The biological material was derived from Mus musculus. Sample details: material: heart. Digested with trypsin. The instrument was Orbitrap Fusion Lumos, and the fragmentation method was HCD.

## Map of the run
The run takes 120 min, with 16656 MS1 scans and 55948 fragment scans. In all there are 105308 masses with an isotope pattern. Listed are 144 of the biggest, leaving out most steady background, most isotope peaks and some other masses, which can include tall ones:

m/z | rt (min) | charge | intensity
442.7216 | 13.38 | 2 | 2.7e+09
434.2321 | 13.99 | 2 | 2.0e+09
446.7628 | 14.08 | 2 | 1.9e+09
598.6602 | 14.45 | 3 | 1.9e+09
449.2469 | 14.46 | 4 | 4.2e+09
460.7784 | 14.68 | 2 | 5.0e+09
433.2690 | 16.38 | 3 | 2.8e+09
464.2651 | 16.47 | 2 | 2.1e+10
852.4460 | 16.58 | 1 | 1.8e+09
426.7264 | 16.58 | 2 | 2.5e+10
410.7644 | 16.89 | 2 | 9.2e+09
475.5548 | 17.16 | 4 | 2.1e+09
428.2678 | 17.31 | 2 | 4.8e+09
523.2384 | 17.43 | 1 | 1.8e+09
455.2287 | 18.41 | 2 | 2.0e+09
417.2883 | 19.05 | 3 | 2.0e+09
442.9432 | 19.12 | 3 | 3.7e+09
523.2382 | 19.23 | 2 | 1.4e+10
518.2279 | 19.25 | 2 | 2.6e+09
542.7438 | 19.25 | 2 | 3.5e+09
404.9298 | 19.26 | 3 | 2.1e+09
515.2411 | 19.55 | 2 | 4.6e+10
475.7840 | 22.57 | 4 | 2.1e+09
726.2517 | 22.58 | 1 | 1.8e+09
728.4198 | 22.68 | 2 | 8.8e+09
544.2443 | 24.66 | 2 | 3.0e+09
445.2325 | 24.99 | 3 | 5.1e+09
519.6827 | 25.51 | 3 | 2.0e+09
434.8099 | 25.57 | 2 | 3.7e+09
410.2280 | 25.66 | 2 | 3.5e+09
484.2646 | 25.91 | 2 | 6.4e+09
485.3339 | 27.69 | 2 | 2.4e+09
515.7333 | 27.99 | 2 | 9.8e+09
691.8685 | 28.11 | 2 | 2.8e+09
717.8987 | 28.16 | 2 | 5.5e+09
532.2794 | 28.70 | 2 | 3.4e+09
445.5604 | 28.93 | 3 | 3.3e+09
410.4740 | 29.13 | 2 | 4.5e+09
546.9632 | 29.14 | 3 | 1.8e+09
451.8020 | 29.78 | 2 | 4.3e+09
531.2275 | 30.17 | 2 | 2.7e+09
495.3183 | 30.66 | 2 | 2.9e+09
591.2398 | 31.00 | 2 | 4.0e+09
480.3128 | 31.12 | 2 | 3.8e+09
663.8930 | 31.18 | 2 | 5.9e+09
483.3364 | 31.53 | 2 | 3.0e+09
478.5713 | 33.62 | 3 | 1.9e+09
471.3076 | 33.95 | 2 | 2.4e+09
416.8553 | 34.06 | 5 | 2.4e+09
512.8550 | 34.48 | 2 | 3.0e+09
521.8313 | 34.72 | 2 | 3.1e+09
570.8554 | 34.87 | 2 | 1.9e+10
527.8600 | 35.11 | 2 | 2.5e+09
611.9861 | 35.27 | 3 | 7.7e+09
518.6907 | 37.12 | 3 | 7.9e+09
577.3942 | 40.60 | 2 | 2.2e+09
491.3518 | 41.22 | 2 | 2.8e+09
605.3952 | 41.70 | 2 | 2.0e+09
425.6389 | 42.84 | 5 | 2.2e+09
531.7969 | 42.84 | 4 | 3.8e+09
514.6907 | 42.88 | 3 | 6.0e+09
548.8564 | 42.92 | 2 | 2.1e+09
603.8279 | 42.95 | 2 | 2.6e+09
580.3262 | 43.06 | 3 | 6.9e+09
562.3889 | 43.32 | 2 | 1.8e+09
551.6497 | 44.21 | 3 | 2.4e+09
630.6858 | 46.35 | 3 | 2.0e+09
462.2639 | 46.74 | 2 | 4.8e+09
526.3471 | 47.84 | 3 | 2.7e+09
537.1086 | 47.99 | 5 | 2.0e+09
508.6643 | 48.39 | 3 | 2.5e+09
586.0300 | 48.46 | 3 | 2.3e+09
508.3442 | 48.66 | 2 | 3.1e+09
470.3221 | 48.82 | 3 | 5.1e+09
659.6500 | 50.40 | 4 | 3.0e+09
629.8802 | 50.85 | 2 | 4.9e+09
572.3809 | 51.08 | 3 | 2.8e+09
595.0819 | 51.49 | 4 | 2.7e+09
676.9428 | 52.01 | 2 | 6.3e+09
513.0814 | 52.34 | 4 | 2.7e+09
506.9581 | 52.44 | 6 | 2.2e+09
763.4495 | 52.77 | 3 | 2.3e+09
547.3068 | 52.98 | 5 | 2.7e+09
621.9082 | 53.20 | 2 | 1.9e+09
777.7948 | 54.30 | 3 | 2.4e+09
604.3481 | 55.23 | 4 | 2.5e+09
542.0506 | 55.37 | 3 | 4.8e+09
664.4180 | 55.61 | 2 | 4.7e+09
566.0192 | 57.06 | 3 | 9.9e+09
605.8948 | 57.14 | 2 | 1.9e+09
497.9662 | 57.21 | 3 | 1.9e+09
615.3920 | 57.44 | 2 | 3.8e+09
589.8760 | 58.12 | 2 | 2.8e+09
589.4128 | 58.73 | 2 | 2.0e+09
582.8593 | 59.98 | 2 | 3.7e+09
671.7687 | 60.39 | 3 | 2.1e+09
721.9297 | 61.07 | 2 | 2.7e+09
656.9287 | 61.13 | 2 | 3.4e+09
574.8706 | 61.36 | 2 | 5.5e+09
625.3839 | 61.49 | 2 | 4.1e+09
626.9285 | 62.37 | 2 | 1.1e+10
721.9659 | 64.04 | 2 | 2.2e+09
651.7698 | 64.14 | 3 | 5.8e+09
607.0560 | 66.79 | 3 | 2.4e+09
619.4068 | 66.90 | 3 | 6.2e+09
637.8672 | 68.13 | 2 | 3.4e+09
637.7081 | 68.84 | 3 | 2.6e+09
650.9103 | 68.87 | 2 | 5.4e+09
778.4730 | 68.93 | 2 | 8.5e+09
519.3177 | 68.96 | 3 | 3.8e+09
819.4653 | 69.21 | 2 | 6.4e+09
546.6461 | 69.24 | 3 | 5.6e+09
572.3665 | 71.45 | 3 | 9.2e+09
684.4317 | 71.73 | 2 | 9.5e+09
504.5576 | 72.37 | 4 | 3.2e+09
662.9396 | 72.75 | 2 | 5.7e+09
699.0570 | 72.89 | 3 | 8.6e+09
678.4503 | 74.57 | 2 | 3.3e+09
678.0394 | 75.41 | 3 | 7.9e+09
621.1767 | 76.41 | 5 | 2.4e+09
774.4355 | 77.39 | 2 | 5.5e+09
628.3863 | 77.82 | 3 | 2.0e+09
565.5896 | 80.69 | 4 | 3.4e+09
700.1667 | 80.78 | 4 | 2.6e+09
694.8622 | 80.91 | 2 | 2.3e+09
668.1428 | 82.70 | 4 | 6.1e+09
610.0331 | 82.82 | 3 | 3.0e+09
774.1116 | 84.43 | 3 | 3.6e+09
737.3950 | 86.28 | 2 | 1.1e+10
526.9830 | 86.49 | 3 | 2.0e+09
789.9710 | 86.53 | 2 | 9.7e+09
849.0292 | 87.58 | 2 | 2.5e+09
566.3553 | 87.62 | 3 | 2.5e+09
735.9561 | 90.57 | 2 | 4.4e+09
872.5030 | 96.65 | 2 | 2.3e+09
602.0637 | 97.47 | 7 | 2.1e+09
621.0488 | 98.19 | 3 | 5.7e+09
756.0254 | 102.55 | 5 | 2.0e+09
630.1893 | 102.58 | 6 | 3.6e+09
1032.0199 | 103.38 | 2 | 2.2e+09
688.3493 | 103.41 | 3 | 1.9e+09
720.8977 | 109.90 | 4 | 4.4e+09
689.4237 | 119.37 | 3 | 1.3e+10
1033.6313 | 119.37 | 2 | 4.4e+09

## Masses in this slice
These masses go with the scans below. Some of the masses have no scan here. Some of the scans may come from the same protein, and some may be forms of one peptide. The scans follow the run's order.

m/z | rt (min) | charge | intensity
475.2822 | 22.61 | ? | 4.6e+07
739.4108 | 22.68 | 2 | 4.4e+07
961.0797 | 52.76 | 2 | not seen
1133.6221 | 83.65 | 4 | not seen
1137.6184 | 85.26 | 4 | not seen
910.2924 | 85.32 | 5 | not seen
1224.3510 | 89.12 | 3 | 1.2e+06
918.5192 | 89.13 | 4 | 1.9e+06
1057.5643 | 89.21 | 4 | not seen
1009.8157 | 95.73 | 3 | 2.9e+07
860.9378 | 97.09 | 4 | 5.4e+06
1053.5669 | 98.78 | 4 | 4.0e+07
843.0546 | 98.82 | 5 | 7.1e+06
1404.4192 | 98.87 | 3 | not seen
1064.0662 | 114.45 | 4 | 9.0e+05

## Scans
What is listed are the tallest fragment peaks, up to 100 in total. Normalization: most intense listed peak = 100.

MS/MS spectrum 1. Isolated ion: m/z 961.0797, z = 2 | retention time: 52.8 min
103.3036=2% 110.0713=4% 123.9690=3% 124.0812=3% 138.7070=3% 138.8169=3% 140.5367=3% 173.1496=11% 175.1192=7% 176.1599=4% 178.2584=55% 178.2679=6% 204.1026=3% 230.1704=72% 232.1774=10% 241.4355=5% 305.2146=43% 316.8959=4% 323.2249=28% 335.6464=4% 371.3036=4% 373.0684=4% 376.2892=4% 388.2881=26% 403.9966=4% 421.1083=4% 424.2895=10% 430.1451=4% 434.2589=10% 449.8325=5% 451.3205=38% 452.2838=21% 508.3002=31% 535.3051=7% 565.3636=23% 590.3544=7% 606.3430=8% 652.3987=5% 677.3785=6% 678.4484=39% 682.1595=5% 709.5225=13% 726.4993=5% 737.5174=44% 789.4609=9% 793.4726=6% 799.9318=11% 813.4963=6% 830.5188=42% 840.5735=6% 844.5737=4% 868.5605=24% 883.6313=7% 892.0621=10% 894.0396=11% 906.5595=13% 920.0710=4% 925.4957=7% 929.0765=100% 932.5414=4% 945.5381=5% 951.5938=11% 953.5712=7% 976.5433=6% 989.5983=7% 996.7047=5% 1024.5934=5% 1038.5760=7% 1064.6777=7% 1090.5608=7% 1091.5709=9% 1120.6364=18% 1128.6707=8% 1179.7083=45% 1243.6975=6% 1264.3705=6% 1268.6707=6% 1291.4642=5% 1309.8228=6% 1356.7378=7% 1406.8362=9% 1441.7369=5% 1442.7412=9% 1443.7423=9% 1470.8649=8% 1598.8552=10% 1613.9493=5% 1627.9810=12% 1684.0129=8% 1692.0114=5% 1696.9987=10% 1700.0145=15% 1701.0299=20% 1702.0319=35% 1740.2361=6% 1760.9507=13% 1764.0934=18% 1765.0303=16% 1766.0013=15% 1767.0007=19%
Likeliest peptide: (+304.21)-K(+304.21)MM(+15.99)LDLNK(+304.21) (firm)
Source protein: Trifunctional enzyme subunit beta, mitochondrial (Hadhb, Q99JY0)
Peaks accounted for:
929.0765 prec-CH4SO++
1179.7083 b5-CH4SO
737.5174 b1
305.2146 tag ion
678.4484 y3
451.3205 y1
868.5605 b2
565.3636 y2
1120.6364 y7-CH4SO
906.5595 y5
709.5225 a1
951.5938 b3-CH4SO
1406.8362 b7-CH4SO
1128.6707 b4
989.5983 y6-CH4SO
1064.6777 b4-CH4SO
793.4726 y4
1243.6975 b5

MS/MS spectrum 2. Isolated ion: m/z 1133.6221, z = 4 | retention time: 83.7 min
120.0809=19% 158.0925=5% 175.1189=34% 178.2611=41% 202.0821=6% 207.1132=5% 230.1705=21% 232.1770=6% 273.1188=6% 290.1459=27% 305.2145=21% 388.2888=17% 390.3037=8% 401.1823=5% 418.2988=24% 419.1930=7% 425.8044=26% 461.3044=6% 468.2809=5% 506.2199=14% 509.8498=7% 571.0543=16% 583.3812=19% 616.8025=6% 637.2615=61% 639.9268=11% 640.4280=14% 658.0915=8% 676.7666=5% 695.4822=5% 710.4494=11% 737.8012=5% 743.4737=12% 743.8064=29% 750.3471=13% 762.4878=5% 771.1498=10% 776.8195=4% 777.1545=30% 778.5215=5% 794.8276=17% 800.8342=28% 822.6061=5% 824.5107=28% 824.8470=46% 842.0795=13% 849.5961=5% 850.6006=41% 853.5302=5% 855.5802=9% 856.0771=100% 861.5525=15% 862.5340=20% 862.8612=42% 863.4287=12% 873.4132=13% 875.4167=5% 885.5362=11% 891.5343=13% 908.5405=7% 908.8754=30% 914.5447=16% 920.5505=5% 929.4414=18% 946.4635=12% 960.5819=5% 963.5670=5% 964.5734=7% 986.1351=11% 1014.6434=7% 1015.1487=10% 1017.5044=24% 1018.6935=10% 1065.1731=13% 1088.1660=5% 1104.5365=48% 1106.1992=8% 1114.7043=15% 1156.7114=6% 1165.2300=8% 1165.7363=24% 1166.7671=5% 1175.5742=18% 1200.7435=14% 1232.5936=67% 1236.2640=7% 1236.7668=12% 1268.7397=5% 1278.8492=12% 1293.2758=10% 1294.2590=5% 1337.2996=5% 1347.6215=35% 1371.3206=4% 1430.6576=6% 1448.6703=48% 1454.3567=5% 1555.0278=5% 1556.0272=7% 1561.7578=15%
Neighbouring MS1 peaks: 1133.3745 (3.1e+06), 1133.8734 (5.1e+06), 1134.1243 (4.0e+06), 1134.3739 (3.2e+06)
Likeliest peptide: (+304.21)-LK(+304.21)PAFIK(+304.21)PYGTVTAANSSFLTDGASAM(+15.99)LIMSEDR (firm)
Source protein: Trifunctional enzyme subunit beta, mitochondrial (Hadhb, Q99JY0)
Peaks accounted for:
856.0771 b7++
1232.5936 y12-CH4SO
637.2615 y5
1104.5365 y10-CH4SO
1448.6703 y14-CH4SO
824.8470 b15+++ 13C
862.8612 b16+++ 13C
850.6006 b2
1347.6215 y13-CH4SO
175.1189 y1
777.1545 b13+++
743.8064 b12+++ 13C
800.8342 b14+++
824.5107 b15+++
290.1459 y2
425.8044 b2++
418.2988 b1
1017.5044 y9-CH4SO
305.2145 tag ion
862.5340 b16+++
120.0809 F immonium
583.3812 b5++
1175.5742 y11-CH4SO
571.0543 b7+++
1561.7578 y15-CH4SO
861.5525 int(PAFIK(+304.21))
1114.7043 b12++
506.2199 y4
640.4280 b6++ 13C
1200.7435 b14++
891.5343 b17+++
750.3471 y6
1065.1731 b11++
743.4737 b12+++
863.4287 y7
946.4635 y8-CH4SO
1236.7668 b15++ 13C
1278.8492 b6
639.9268 b6++
986.1351 b9++
710.4494 b11+++
1293.2758 b16++
1018.6935 b4
1015.1487 b10++ 13C
1165.2300 b13++
1106.1992 b12-NH3++
390.3037 a1
509.8498 b4++
1236.2640 b15++
419.1930 y3
1014.6434 b10++
1156.7114 b13-NH3++
273.1188 y2-NH3
202.0821 int(NS)
676.7666 b10+++
822.6061 a2
920.5505 b18+++
401.1823 y3-H2O
158.0925 y1-NH3
1371.3206 b18-H2O++

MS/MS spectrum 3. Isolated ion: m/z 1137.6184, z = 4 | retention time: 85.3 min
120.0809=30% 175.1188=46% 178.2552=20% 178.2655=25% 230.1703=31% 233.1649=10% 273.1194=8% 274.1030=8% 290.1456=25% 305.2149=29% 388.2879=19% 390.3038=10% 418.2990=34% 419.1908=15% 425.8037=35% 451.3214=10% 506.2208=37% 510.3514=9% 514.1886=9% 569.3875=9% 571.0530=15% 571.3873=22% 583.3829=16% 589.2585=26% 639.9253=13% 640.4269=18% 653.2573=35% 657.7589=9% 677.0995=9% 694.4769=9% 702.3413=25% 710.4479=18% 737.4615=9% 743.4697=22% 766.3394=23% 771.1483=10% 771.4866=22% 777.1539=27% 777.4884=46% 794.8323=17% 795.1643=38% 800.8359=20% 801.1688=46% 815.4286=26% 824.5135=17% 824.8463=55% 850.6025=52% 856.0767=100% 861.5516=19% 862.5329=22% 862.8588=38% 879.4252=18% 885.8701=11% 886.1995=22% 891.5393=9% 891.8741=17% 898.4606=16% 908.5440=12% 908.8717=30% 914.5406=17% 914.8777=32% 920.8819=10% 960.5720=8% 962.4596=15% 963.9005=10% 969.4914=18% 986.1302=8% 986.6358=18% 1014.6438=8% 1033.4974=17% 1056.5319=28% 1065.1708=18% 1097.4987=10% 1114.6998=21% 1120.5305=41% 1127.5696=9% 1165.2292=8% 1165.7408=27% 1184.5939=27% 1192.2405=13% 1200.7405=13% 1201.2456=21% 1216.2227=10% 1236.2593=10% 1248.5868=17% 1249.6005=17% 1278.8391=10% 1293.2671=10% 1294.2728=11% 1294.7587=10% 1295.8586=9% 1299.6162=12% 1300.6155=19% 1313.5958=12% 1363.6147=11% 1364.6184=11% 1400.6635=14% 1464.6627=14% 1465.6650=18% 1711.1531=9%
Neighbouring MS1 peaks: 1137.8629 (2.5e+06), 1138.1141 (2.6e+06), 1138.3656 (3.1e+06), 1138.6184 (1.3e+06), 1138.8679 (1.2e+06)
Against scan 2, this peptide measures about 15.99 Da heavier. Shared peaks include scan 2's b15++, b15+++, b16+++, b17+++, y1, y2, y3 and y4. Moved by the same mass: scan 2's y5 to 653.2573, y6 to 766.3394, y7 to 879.4252.
Likeliest peptide: (+304.21)-LK(+304.21)PAFIK(+304.21)PYGTVTAANSSFLTDGASAM(+15.99)LIM(+15.99)SEDR (firm)
Source protein: Trifunctional enzyme subunit beta, mitochondrial (Hadhb, Q99JY0)
Peaks accounted for:
856.0767 b7++
850.6025 b2
777.4884 b13+++ 13C
801.1688 b14+++ 13C
175.1188 y1
1120.5305 y10-CH4SO
506.2208 y4
425.8037 b2++
653.2573 y5
418.2990 b1
120.0809 F immonium
305.2149 tag ion
777.1539 b13+++
815.4286 y7-CH4SO
589.2585 y5-CH4SO
702.3413 y6-CH4SO
290.1456 y2
766.3394 y6
571.3873 b7+++ 13C
743.4697 b12+++
862.5329 b16+++
1201.2456 b14++ 13C
1114.6998 b12++
800.8359 b14+++
861.5516 int(PAFIK(+304.21))
640.4269 b6++ 13C
879.4252 y7
986.6358 b9++ 13C
710.4479 b11+++
1065.1708 b11++
1465.6650 y14-CH4SO 13C
824.5135 b15+++
891.8741 b17+++ 13C
1033.4974 y9-CH4SO
1249.6005 y12-CH4SO 13C
1248.5868 y12-CH4SO
583.3829 b5++
571.0530 b7+++
962.4596 y8-CH4SO
419.1908 y3
1464.6627 y14-CH4SO
639.9253 b6++
1200.7405 b14++
1192.2405 b14-NH3++
1364.6184 y13-CH4SO 13C
1363.6147 y13-CH4SO
1236.2593 b15++
1278.8391 b6
390.3038 a1
1097.4987 y9
1711.1531 b7
891.5393 b17+++
657.7589 b9+++
273.1194 y2-NH3
1165.2292 b13++
1014.6438 b10++
274.1030 int(TDG)
986.1302 b9++

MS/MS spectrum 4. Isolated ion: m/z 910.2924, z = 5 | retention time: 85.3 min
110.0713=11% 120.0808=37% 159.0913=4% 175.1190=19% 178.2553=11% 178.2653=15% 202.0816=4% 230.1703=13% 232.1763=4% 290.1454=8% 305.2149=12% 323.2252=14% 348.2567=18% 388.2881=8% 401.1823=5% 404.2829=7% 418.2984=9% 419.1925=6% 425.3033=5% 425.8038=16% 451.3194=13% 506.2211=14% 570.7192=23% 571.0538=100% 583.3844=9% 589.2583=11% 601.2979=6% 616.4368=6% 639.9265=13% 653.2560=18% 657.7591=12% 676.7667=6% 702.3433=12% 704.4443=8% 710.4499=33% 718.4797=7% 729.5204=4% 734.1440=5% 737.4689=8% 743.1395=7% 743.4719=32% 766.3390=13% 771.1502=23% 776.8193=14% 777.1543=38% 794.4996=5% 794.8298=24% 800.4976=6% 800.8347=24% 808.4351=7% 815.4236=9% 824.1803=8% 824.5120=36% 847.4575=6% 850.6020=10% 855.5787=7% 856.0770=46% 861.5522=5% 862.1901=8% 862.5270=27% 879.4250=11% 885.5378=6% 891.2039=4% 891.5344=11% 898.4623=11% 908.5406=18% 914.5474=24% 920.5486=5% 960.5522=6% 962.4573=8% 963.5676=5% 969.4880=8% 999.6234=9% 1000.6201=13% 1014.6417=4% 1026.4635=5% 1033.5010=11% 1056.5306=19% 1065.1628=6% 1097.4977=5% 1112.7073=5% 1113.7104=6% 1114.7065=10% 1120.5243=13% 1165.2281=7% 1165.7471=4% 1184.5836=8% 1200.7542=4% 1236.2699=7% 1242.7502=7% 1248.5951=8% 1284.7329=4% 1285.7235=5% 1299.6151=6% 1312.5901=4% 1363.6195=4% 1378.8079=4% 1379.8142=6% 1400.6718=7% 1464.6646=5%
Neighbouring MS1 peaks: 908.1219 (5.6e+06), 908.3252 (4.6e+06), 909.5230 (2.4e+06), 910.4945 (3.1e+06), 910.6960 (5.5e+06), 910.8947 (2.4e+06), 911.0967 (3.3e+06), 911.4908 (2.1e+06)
The same neutral mass as scan 3, in a different charge state and at about the same time. Shared peaks include that scan's y1, y2, y3, y4, y5, y6, y7 and y9.
Likeliest peptide: (+304.21)-LK(+304.21)PAFIK(+304.21)PYGTVTAANSSFLTDGASAM(+15.99)LIM(+15.99)SEDR (firm)
Source protein: Trifunctional enzyme subunit beta, mitochondrial (Hadhb, Q99JY0)
Peaks accounted for:
571.0538 b7+++
856.0770 b7++
777.1543 b13+++
120.0808 F immonium
824.5120 b15+++
710.4499 b11+++
743.4719 b12+++
862.5270 b16+++
800.8347 b14+++
175.1190 y1
653.2560 y5
425.8038 b2++
506.2211 y4
766.3390 y6
1120.5243 y10-CH4SO
639.9265 b6++
702.3433 y6-CH4SO
305.2149 tag ion
657.7591 b9+++
589.2583 y5-CH4SO
891.5344 b17+++
879.4250 y7
1033.5010 y9-CH4SO
1114.7065 b12++
850.6020 b2
418.2984 b1
583.3844 b5++
815.4236 y7-CH4SO
1248.5951 y12-CH4SO
962.4573 y8-CH4SO
290.1454 y2
1165.2281 b13++
1236.2699 b15++
1065.1628 b11++
419.1925 y3
676.7667 b10+++
401.1823 y3-H2O
920.5486 b18+++
861.5522 int(PAFIK(+304.21))
1097.4977 y9
1026.4635 y8
1464.6646 y14-CH4SO
202.0816 int(NS)
1312.5901 y12
1363.6195 y13-CH4SO
1014.6417 b10++
1200.7542 b14++

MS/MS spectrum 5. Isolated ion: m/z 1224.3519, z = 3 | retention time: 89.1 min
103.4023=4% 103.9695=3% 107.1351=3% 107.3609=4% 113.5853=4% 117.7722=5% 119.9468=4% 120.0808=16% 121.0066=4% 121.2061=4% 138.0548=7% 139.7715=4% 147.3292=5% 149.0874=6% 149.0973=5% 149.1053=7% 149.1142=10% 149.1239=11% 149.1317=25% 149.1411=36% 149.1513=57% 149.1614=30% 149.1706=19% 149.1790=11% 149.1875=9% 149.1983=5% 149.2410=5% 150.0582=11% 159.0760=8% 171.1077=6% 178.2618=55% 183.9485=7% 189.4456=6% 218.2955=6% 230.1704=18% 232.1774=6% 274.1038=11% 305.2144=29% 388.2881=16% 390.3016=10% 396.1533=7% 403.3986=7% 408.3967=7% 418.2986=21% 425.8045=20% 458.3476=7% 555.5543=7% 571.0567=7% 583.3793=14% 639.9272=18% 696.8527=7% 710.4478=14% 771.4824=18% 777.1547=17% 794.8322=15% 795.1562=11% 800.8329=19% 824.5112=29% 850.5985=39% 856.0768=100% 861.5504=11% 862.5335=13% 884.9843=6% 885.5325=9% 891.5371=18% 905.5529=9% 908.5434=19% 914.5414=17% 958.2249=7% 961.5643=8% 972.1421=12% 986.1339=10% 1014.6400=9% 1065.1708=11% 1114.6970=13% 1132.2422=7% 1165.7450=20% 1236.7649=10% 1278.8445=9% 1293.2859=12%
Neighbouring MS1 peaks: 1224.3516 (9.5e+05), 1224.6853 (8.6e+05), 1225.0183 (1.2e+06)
Compared with scan 2, this peptide measures about 860.43 Da lighter. Recurring here: scan 2's b6, b6++, b7++, b9++, b10++, b11++, b12++ and b16++.
Likeliest peptide: (+304.21)-LK(+304.21)PAFIK(+304.21)PYGTVTAANSSFLTDGASAM (good)
Source protein: Trifunctional enzyme subunit beta, mitochondrial (Hadhb, Q99JY0)
Peaks accounted for:
856.0768 b7++
850.5985 b2
305.2144 tag ion
418.2986 b1
425.8045 b2++
639.9272 b6++
120.0808 F immonium
583.3793 b5++
1114.6970 b12++
1293.2859 b16++
1065.1708 b11++
150.0582 y1
861.5504 int(PAFIK(+304.21))
274.1038 int(TDG)
390.3016 a1
986.1339 b9++
1278.8445 b6
1014.6400 b10++

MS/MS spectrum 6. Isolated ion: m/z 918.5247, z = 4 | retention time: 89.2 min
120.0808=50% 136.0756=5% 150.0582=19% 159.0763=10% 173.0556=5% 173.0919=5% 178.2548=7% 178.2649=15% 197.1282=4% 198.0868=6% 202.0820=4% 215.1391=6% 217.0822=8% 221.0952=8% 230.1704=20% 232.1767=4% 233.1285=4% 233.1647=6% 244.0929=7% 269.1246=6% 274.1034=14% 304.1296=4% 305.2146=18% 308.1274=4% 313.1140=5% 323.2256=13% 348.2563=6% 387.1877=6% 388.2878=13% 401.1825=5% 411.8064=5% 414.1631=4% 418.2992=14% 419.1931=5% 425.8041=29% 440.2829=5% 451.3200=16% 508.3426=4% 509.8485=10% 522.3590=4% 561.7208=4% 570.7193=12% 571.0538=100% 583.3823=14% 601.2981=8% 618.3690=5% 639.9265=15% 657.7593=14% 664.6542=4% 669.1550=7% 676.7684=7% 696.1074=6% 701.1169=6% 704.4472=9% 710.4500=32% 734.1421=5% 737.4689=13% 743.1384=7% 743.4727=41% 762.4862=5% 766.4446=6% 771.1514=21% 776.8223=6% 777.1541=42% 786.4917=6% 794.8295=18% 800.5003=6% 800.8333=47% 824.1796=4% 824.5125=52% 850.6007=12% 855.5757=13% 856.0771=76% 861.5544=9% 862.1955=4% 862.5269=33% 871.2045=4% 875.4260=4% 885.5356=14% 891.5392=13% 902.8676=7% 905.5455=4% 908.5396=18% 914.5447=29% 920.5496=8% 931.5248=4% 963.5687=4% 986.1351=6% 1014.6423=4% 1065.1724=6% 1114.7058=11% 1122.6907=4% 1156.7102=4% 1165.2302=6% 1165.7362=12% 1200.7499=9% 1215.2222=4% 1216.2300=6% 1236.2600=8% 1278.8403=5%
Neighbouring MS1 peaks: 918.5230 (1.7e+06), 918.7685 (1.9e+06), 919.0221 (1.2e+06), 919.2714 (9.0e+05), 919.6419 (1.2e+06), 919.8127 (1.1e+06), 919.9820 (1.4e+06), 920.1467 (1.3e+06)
The same neutral mass as scan 5, at another charge and at about the same time. The peaks in common include scan 5's b6, b6++, b7++, b9++, b10++, b11++, b12++ and y1.
Likeliest peptide: (+304.21)-LK(+304.21)PAFIK(+304.21)PYGTVTAANSSFLTDGASAM (good)
Source protein: Trifunctional enzyme subunit beta, mitochondrial (Hadhb, Q99JY0)
Peaks accounted for:
571.0538 b7+++
856.0771 b7++
824.5125 b15+++
120.0808 F immonium
800.8333 b14+++
777.1541 b13+++
743.4727 b12+++
862.5269 b16+++
710.4500 b11+++
425.8041 b2++
150.0582 y1
305.2146 tag ion
639.9265 b6++
657.7593 b9+++
583.3823 b5++
418.2992 b1
274.1034 int(TDG)
891.5392 b17+++
850.6007 b2
1165.7362 b13++ 13C
1114.7058 b12++
159.0763 int(GT)
509.8485 b4++
1200.7499 b14++
861.5544 int(PAFIK(+304.21))
1236.2600 b15++
217.0822 int(TD)
920.5496 b18+++
221.0952 y2
676.7684 b10+++
244.0929 int(DGA)
1065.1724 b11++
1165.2302 b13++
986.1351 b9++
387.1877 int(LTDG)
215.1391 int(LT)
136.0756 Y immonium
1278.8403 b6
173.0919 int(TA)
173.0556 int(DG)
419.1931 int(PYGT)
308.1274 y3
1156.7102 b13-NH3++
197.1282 int(LT-H2O)
1014.6423 b10++
202.0820 int(NS)

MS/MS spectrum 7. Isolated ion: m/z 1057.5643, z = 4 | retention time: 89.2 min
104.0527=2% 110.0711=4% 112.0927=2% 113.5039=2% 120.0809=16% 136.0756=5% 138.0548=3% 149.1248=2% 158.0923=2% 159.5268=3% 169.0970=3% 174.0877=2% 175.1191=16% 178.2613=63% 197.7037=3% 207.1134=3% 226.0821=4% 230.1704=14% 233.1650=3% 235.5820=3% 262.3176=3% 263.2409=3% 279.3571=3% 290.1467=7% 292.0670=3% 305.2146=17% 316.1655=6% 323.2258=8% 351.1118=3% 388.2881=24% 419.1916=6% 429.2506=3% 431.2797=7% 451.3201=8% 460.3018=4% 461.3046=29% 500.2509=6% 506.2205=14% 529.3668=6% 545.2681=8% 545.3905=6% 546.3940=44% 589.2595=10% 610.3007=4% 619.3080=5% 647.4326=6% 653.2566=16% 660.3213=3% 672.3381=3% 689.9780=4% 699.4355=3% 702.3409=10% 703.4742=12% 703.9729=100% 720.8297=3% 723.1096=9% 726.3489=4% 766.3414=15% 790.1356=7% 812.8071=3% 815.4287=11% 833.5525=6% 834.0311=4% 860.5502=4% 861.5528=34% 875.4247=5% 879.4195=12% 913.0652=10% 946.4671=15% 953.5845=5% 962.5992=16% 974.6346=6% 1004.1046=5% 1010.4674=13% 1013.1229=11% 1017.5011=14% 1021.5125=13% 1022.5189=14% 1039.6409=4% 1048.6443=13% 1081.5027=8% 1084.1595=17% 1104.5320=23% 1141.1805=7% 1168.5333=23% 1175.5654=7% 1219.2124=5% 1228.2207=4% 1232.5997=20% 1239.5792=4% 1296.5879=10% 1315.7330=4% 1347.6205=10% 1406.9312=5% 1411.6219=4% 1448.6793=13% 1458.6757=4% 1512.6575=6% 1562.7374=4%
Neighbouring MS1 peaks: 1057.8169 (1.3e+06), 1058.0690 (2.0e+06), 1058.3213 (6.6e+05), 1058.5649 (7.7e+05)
Compared with scan 2, the neutral mass is about 304.23 Da lighter. Shared peaks include that scan's y1, y2, y3 and y4. Shifted by that mass, divided by the ion's charge: scan 2's b6 to 974.6346, b7++ to 703.9729, b9++ to 834.0311, b11++ to 913.0652, b12++ to 962.5992.
Likeliest peptide: LK(+304.21)PAFIK(+304.21)PYGTVTAANSSFLTDGASAMLIM(+15.99)SEDR (firm)
Source protein: Trifunctional enzyme subunit beta, mitochondrial (Hadhb, Q99JY0)
Peaks accounted for:
703.9729 b7++
546.3940 b2
861.5528 b5
1104.5320 y10-CH4SO
1168.5333 y10
1232.5997 y12-CH4SO
1084.1595 b15++
305.2146 tag ion
120.0809 F immonium
962.5992 b12++
653.2566 y5
175.1191 y1
766.3414 y6
946.4671 y8-CH4SO
1017.5011 y9-CH4SO
506.2205 y4
1010.4674 y8
1048.6443 b14++
879.4195 y7
1013.1229 b13++
815.4287 y7-CH4SO
913.0652 b11++
589.2595 y5-CH4SO
702.3409 y6-CH4SO
1347.6205 y13-CH4SO
1296.5879 y12
723.1096 b15+++
1081.5027 y9
431.2797 b5++
1141.1805 b16++
290.1467 y2
790.1356 b17+++
1175.5654 y11-CH4SO
974.6346 b6
316.1655 int(PAF)
1512.6575 y14
419.1916 y3
833.5525 a5
529.3668 b2-NH3
619.3080 int(PYGTVT)
136.0756 Y immonium
1406.9312 b7
1219.2124 b18-H2O++
1411.6219 y13
834.0311 b9++
1039.6409 b14-H2O++
1228.2207 b18++
1239.5792 y11
169.0970 int(PA)
699.4355 b14+++
429.2506 int(PAFI)
158.0923 y1-NH3
104.0527 M immonium

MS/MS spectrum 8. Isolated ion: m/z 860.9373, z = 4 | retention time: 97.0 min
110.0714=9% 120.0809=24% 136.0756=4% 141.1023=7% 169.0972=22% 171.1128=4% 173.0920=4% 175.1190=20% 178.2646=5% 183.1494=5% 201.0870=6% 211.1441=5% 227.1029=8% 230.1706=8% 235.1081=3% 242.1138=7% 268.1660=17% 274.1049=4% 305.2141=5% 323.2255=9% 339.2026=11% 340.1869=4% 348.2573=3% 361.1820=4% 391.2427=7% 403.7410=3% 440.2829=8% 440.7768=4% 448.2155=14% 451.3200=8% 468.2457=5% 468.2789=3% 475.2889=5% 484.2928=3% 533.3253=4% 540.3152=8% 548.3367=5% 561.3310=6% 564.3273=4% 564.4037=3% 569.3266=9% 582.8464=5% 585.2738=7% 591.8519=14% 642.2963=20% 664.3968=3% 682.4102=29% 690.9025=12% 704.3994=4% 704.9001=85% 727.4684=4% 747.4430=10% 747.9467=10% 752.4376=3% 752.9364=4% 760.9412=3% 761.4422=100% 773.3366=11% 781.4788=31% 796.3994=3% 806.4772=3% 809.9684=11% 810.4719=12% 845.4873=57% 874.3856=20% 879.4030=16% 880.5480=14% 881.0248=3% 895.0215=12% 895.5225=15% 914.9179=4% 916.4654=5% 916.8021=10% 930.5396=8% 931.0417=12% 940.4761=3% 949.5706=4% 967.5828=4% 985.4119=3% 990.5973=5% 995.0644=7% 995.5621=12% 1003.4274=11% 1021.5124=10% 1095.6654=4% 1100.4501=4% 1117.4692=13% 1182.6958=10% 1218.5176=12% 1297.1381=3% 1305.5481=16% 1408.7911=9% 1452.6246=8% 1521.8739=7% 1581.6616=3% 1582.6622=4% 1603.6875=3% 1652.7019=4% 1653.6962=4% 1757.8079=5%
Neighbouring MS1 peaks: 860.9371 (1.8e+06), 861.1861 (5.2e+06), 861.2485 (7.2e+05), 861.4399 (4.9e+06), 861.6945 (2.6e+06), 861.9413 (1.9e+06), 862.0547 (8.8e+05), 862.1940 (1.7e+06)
Likeliest peptide: (+304.21)-FRLNFLSPELPAVAEFSTNETMGHSADR (firm)
Source protein: Trifunctional enzyme subunit beta, mitochondrial (Hadhb, Q99JY0)
Peaks accounted for:
761.4422 b10++
704.9001 b9++
845.4873 b12++
120.0809 F immonium
169.0972 int(PA)
874.3856 y8
642.2963 y6
175.1190 y1
268.1660 int(PAV)
1305.5481 y12
895.5225 b13++ 13C
591.8519 b7++
448.2155 y4
1117.4692 y10
810.4719 b11++ 13C
931.0417 b14++ 13C
995.5621 b15++ 13C
895.0215 b13++
1218.5176 y11
339.2026 int(PAVA)
773.3366 y7
1003.4274 y9
809.9684 b11++
1182.6958 b7
1408.7911 b9
110.0714 H immonium
930.5396 b14++
1452.6246 y13
227.1029 int(PE)
141.1023 int(PA-CO)
995.0644 b15++
1521.8739 b10
585.2738 y5
201.0870 int(AE)
183.1494 int(LP-CO)
305.2141 tag ion
582.8464 b7-H2O++
211.1441 int(LP)
548.3367 b6++
468.2457 int(PAVAE)
1653.6962 y15 13C
752.9364 b10-H2O++ 13C
171.1128 int(AV)
1582.6622 y14 13C
340.1869 int(PEL)
1652.7019 y15
1095.6654 b6
274.1049 int(SAD)
173.0920 int(AE-CO)
1100.4501 y10-NH3
361.1820 y3
752.4376 b10-H2O++
985.4119 y9-H2O
1581.6616 y14
235.1081 int(FS)

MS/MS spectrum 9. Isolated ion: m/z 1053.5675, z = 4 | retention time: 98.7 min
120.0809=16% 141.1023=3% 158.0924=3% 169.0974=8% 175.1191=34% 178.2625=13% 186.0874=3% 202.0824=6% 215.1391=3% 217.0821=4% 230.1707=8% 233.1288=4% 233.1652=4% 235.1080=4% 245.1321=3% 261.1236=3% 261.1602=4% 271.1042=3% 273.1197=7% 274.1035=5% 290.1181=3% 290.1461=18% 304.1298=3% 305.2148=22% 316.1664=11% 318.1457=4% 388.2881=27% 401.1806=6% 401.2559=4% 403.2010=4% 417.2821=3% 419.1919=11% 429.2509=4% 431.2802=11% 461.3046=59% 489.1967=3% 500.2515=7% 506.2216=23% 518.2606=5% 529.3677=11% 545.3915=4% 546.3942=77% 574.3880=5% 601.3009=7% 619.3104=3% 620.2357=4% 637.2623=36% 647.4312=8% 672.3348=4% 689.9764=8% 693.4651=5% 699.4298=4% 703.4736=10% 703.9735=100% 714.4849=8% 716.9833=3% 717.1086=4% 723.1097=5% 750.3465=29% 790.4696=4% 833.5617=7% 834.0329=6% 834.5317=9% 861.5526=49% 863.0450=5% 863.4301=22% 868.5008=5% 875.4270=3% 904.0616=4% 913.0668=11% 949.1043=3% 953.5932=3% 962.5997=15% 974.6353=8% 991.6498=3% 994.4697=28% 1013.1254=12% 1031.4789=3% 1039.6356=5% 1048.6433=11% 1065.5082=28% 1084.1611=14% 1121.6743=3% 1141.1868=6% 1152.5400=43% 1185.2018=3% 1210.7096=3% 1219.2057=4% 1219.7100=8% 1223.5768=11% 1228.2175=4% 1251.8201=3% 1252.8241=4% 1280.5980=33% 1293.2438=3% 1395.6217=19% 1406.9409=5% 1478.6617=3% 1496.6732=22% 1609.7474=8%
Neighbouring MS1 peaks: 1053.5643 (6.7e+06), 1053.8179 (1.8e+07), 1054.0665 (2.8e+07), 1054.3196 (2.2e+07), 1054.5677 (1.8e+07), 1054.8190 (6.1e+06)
Relative to scan 7, this peptide measures about 15.99 Da lighter. The peaks in common include scan 7's b15++, b15+++, b16++, b18++, y1, y2, y3 and y4. Shifted by that mass: scan 7's y5 to 637.2623, y6 to 750.3465, y7 to 863.4301, y8 to 994.4697, y9 to 1065.5082.
Likeliest peptide: LK(+304.21)PAFIK(+304.21)PYGTVTAANSSFLTDGASAMLIMSEDR (firm)
Source protein: Trifunctional enzyme subunit beta, mitochondrial (Hadhb, Q99JY0)
Peaks accounted for:
703.9735 b7++
546.3942 b2
861.5526 b5
1152.5400 y10
637.2623 y5
175.1191 y1
1280.5980 y12
750.3465 y6
1065.5082 y9
994.4697 y8
506.2216 y4
863.4301 y7
305.2148 tag ion
1496.6732 y14
1395.6217 y13
290.1461 y2
120.0809 F immonium
962.5997 b12++
1084.1611 b15++
1013.1254 b13++
529.3677 b2-NH3
316.1664 int(PAF)
431.2802 b5++
913.0668 b11++
1048.6433 b14++
1223.5768 y11
419.1919 y3
834.5317 b9++ 13C
974.6353 b6
1219.7100 b18-NH3++
1609.7474 y15
714.4849 b4
169.0974 int(PA)
833.5617 a5
273.1197 y2-NH3
834.0329 b9++
401.1806 y3-H2O
202.0824 int(NS)
1141.1868 b16++
518.2606 int(PYGTV)
1406.9409 b7
723.1097 b15+++
1039.6356 b14-H2O++
693.4651 int(FIK(+304.21))
274.1035 int(TDG)
904.0616 b11-H2O++
1219.2057 b18-H2O++
318.1457 int(PYG)
261.1602 int(FI)
217.0821 int(TD)
620.2357 y5-NH3
699.4298 b14+++
403.2010 int(SAML)
1228.2175 b18++
429.2509 int(PAFI)
233.1288 int(PY-CO)
233.1652 int(FI-CO)
235.1080 int(SF)
1293.2438 b19-NH3++
261.1236 int(PY)
215.1391 int(LT)
186.0874 int(AN)
158.0924 y1-NH3
245.1321 int(ML)
953.5932 b12-H2O++
489.1967 y4-NH3
1478.6617 y14-H2O
141.1023 int(PA-CO)
619.3104 int(PYGTVT)
290.1181 int(SAM)

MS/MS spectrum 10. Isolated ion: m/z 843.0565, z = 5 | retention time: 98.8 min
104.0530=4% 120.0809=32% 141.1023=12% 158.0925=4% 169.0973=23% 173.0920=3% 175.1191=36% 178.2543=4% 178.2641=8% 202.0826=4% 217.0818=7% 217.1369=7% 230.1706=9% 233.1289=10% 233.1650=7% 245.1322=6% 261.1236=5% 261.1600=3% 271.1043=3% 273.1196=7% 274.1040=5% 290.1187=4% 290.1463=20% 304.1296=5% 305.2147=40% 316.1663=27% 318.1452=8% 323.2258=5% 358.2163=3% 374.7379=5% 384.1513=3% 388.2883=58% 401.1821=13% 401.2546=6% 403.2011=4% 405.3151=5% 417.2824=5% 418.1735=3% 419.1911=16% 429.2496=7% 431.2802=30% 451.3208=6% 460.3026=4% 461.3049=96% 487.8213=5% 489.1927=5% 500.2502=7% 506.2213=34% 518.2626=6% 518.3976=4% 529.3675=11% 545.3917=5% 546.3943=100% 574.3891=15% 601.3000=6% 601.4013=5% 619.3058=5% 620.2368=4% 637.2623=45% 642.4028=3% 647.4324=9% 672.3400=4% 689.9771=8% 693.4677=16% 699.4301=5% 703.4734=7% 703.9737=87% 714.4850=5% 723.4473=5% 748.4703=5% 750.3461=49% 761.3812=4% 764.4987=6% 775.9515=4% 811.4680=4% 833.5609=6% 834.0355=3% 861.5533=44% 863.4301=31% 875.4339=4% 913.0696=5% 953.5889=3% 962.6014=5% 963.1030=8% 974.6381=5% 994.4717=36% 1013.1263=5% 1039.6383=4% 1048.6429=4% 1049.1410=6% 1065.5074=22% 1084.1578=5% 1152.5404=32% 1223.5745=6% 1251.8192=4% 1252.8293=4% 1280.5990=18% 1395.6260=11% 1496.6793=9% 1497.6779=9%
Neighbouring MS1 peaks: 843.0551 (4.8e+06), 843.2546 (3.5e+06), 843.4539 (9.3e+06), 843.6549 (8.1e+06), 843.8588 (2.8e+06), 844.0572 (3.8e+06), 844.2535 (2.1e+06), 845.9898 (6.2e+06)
The same neutral mass as scan 9, at another charge and at about the same time. The peaks in common include that scan's y7, y8, y9, y10, y11, y12, y13 and y14.
Likeliest peptide: LK(+304.21)PAFIK(+304.21)PYGTVTAANSSFLTDGASAMLIMSEDR (firm)
Source protein: Trifunctional enzyme subunit beta, mitochondrial (Hadhb, Q99JY0)
Peaks accounted for:
546.3943 b2
703.9737 b7++
750.3461 y6
637.2623 y5
861.5533 b5
305.2147 tag ion
175.1191 y1
994.4717 y8
506.2213 y4
1152.5404 y10
120.0809 F immonium
863.4301 y7
431.2802 b5++
316.1663 int(PAF)
169.0973 int(PA)
1065.5074 y9
290.1463 y2
1280.5990 y12
693.4677 int(FIK(+304.21))
419.1911 y3
401.1821 y3-H2O
141.1023 int(PA-CO)
529.3675 b2-NH3
1395.6260 y13
233.1289 int(PY-CO)
1497.6779 y14 13C
1496.6793 y14
963.1030 b12++ 13C
318.1452 int(PYG)
273.1196 y2-NH3
217.1369 int(ML-CO)
217.0818 int(TD)
429.2496 int(PAFI)
233.1650 int(FI-CO)
1223.5745 y11
764.4987 int(AFIK(+304.21))
833.5609 a5
245.1322 int(ML)
518.2626 int(PYGTV)
1049.1410 b14++ 13C
601.4013 int(K(+304.21)PA)
274.1040 int(TDG)
974.6381 b6
913.0696 b11++
962.6014 b12++
1084.1578 b15++
748.4703 int(K(+304.21)PAF)
261.1236 int(PY)
619.3058 int(PYGTVT)
1013.1263 b13++
699.4301 b14+++
489.1927 y4-NH3
714.4850 b4
487.8213 b6++
1039.6383 b14-H2O++
104.0530 M immonium
202.0826 int(NS)
1048.6429 b14++
290.1187 int(SAM)
403.2011 int(SAML)
158.0925 y1-NH3
620.2368 y5-NH3
518.3976 a2
834.0355 b9++
173.0920 int(TA)
953.5889 b12-H2O++
261.1600 int(FI)
358.2163 int(MLI)

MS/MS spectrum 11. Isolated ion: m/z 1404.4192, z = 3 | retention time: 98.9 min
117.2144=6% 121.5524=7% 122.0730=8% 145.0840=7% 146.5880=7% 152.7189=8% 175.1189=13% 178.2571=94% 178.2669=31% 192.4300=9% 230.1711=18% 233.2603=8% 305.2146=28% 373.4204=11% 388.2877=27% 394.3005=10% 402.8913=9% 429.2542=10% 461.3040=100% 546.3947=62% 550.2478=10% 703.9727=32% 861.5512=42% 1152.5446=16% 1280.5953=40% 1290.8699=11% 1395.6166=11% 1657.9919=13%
Same neutral mass as scan 9, at another charge and at about the same time. Shared peaks include that scan's b2, b5, b7++, y1, y10, y12 and y13.
Likeliest peptide: LK(+304.21)PAFIK(+304.21)PYGTVTAANSSFLTDGASAMLIMSEDR (tentative)
Source protein: Trifunctional enzyme subunit beta, mitochondrial (Hadhb, Q99JY0), if the peptide is right
Peaks accounted for:
546.3947 b2
861.5512 b5
1280.5953 y12
703.9727 b7++
305.2146 tag ion
1152.5446 y10
175.1189 y1
1395.6166 y13
429.2542 int(AMLI)

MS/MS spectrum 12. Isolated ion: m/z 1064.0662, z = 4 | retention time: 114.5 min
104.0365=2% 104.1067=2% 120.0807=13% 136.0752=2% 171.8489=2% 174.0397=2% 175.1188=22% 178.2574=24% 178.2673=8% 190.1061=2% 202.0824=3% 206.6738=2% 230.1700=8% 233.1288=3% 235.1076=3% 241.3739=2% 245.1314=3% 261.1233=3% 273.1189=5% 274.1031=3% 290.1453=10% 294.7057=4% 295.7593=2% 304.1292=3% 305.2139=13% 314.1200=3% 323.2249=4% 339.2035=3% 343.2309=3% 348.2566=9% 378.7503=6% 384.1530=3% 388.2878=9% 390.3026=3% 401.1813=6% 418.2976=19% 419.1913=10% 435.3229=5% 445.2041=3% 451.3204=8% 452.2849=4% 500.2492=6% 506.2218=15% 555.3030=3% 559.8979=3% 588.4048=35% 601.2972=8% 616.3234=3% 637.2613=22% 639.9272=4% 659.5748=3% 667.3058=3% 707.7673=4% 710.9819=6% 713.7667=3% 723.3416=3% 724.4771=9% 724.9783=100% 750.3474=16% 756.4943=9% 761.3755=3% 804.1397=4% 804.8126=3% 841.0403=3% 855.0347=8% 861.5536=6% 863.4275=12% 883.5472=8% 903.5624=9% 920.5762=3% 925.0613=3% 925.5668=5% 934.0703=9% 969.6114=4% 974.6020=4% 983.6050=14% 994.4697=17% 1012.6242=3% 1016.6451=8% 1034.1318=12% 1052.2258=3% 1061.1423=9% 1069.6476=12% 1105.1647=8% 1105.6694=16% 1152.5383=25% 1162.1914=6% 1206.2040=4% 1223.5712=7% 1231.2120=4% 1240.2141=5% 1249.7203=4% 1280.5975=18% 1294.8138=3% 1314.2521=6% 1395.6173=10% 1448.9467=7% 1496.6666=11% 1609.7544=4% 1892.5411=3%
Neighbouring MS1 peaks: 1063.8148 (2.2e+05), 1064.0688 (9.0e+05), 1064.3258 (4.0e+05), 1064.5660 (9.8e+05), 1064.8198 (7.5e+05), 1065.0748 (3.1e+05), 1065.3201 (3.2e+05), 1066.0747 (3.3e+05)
Relative to scan 10, the neutral mass is about 41.99 Da heavier. Recurring here: scan 10's y6, y7, y8, y10, y11, y12, y13 and y14. Moved by the same mass, divided by the ion's charge: scan 10's b5 to 903.5624, b5++ to 452.2849, b6 to 1016.6451, b7++ to 724.9783, b9++ to 855.0347.
Likeliest peptide: (+304.21)-LK(+42.01)PAFIK(+304.21)PYGTVTAANSSFLTDGASAMLIMSEDR (good)
Source protein: Trifunctional enzyme subunit beta, mitochondrial (Hadhb, Q99JY0)
Peaks accounted for:
724.9783 b7++
588.4048 b2
1152.5383 y10
637.2613 y5
175.1188 y1
418.2976 b1
1280.5975 y12
994.4697 y8
1105.6694 b15++ 13C
750.3474 y6
506.2218 y4
983.6050 b12++
120.0807 F immonium
305.2139 tag ion
863.4275 y7
1034.1318 b13++
1069.6476 b14++
1496.6666 y14
1395.6173 y13
419.1913 y3
290.1453 y2
903.5624 b5
1061.1423 b14-NH3++
756.4943 b4
934.0703 b11++
1016.6451 b6
1105.1647 b15++
855.0347 b9++
883.5472 b10++
1223.5712 y11
1448.9467 b7
1314.2521 b19-NH3++
401.1813 y3-H2O
861.5536 int(PAFIK(+304.21))
1162.1914 b16++
378.7503 b4++
925.5668 b11-H2O++ 13C
273.1189 y2-NH3
1240.2141 b18-H2O++
974.6020 b12-H2O++
452.2849 b5++
804.1397 b17+++
294.7057 b2++
1609.7544 y15
245.1314 int(ML)
925.0613 b11-H2O++
339.2035 int(K(+42.01)PA)
390.3026 a1
202.0824 int(NS)
261.1233 int(PY)
233.1288 int(PY-CO)
274.1031 int(TDG)
343.2309 b3++
235.1076 int(SF)
136.0752 Y immonium

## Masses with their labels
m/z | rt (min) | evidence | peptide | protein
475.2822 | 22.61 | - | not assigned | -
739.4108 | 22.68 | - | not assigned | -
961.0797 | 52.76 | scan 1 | (+304.21)-K(+304.21)MM(+15.99)LDLNK(+304.21) | Hadhb
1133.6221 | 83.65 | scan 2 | (+304.21)-LK(+304.21)PAFIK(+304.21)PYGTVTAANSSFLTDGASAM(+15.99)LIMSEDR | Hadhb
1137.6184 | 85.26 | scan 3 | (+304.21)-LK(+304.21)PAFIK(+304.21)PYGTVTAANSSFLTDGASAM(+15.99)LIM(+15.99)SEDR | Hadhb
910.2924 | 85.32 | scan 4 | (+304.21)-LK(+304.21)PAFIK(+304.21)PYGTVTAANSSFLTDGASAM(+15.99)LIM(+15.99)SEDR | Hadhb
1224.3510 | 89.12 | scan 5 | (+304.21)-LK(+304.21)PAFIK(+304.21)PYGTVTAANSSFLTDGASAM | Hadhb
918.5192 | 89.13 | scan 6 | (+304.21)-LK(+304.21)PAFIK(+304.21)PYGTVTAANSSFLTDGASAM | Hadhb
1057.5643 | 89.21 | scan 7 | LK(+304.21)PAFIK(+304.21)PYGTVTAANSSFLTDGASAMLIM(+15.99)SEDR | Hadhb
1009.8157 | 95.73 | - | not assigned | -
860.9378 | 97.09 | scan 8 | (+304.21)-FRLNFLSPELPAVAEFSTNETMGHSADR | Hadhb
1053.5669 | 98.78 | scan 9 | LK(+304.21)PAFIK(+304.21)PYGTVTAANSSFLTDGASAMLIMSEDR | Hadhb
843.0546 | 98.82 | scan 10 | LK(+304.21)PAFIK(+304.21)PYGTVTAANSSFLTDGASAMLIMSEDR | Hadhb
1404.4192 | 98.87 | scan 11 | LK(+304.21)PAFIK(+304.21)PYGTVTAANSSFLTDGASAMLIMSEDR (uncertain) | Hadhb, if the peptide is right
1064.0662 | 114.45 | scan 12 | (+304.21)-LK(+42.01)PAFIK(+304.21)PYGTVTAANSSFLTDGASAMLIMSEDR | Hadhb

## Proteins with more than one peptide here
- Scans 1, 2, 3, 4, 5, 6, 7, 8, 9, 10 and 12: 4 peptides of Trifunctional enzyme subunit beta, mitochondrial (Hadhb, Q99JY0). These scans cover residues 182-189, 203-230 and 293-326 of its 475 residues. Scan 11 may belong here too.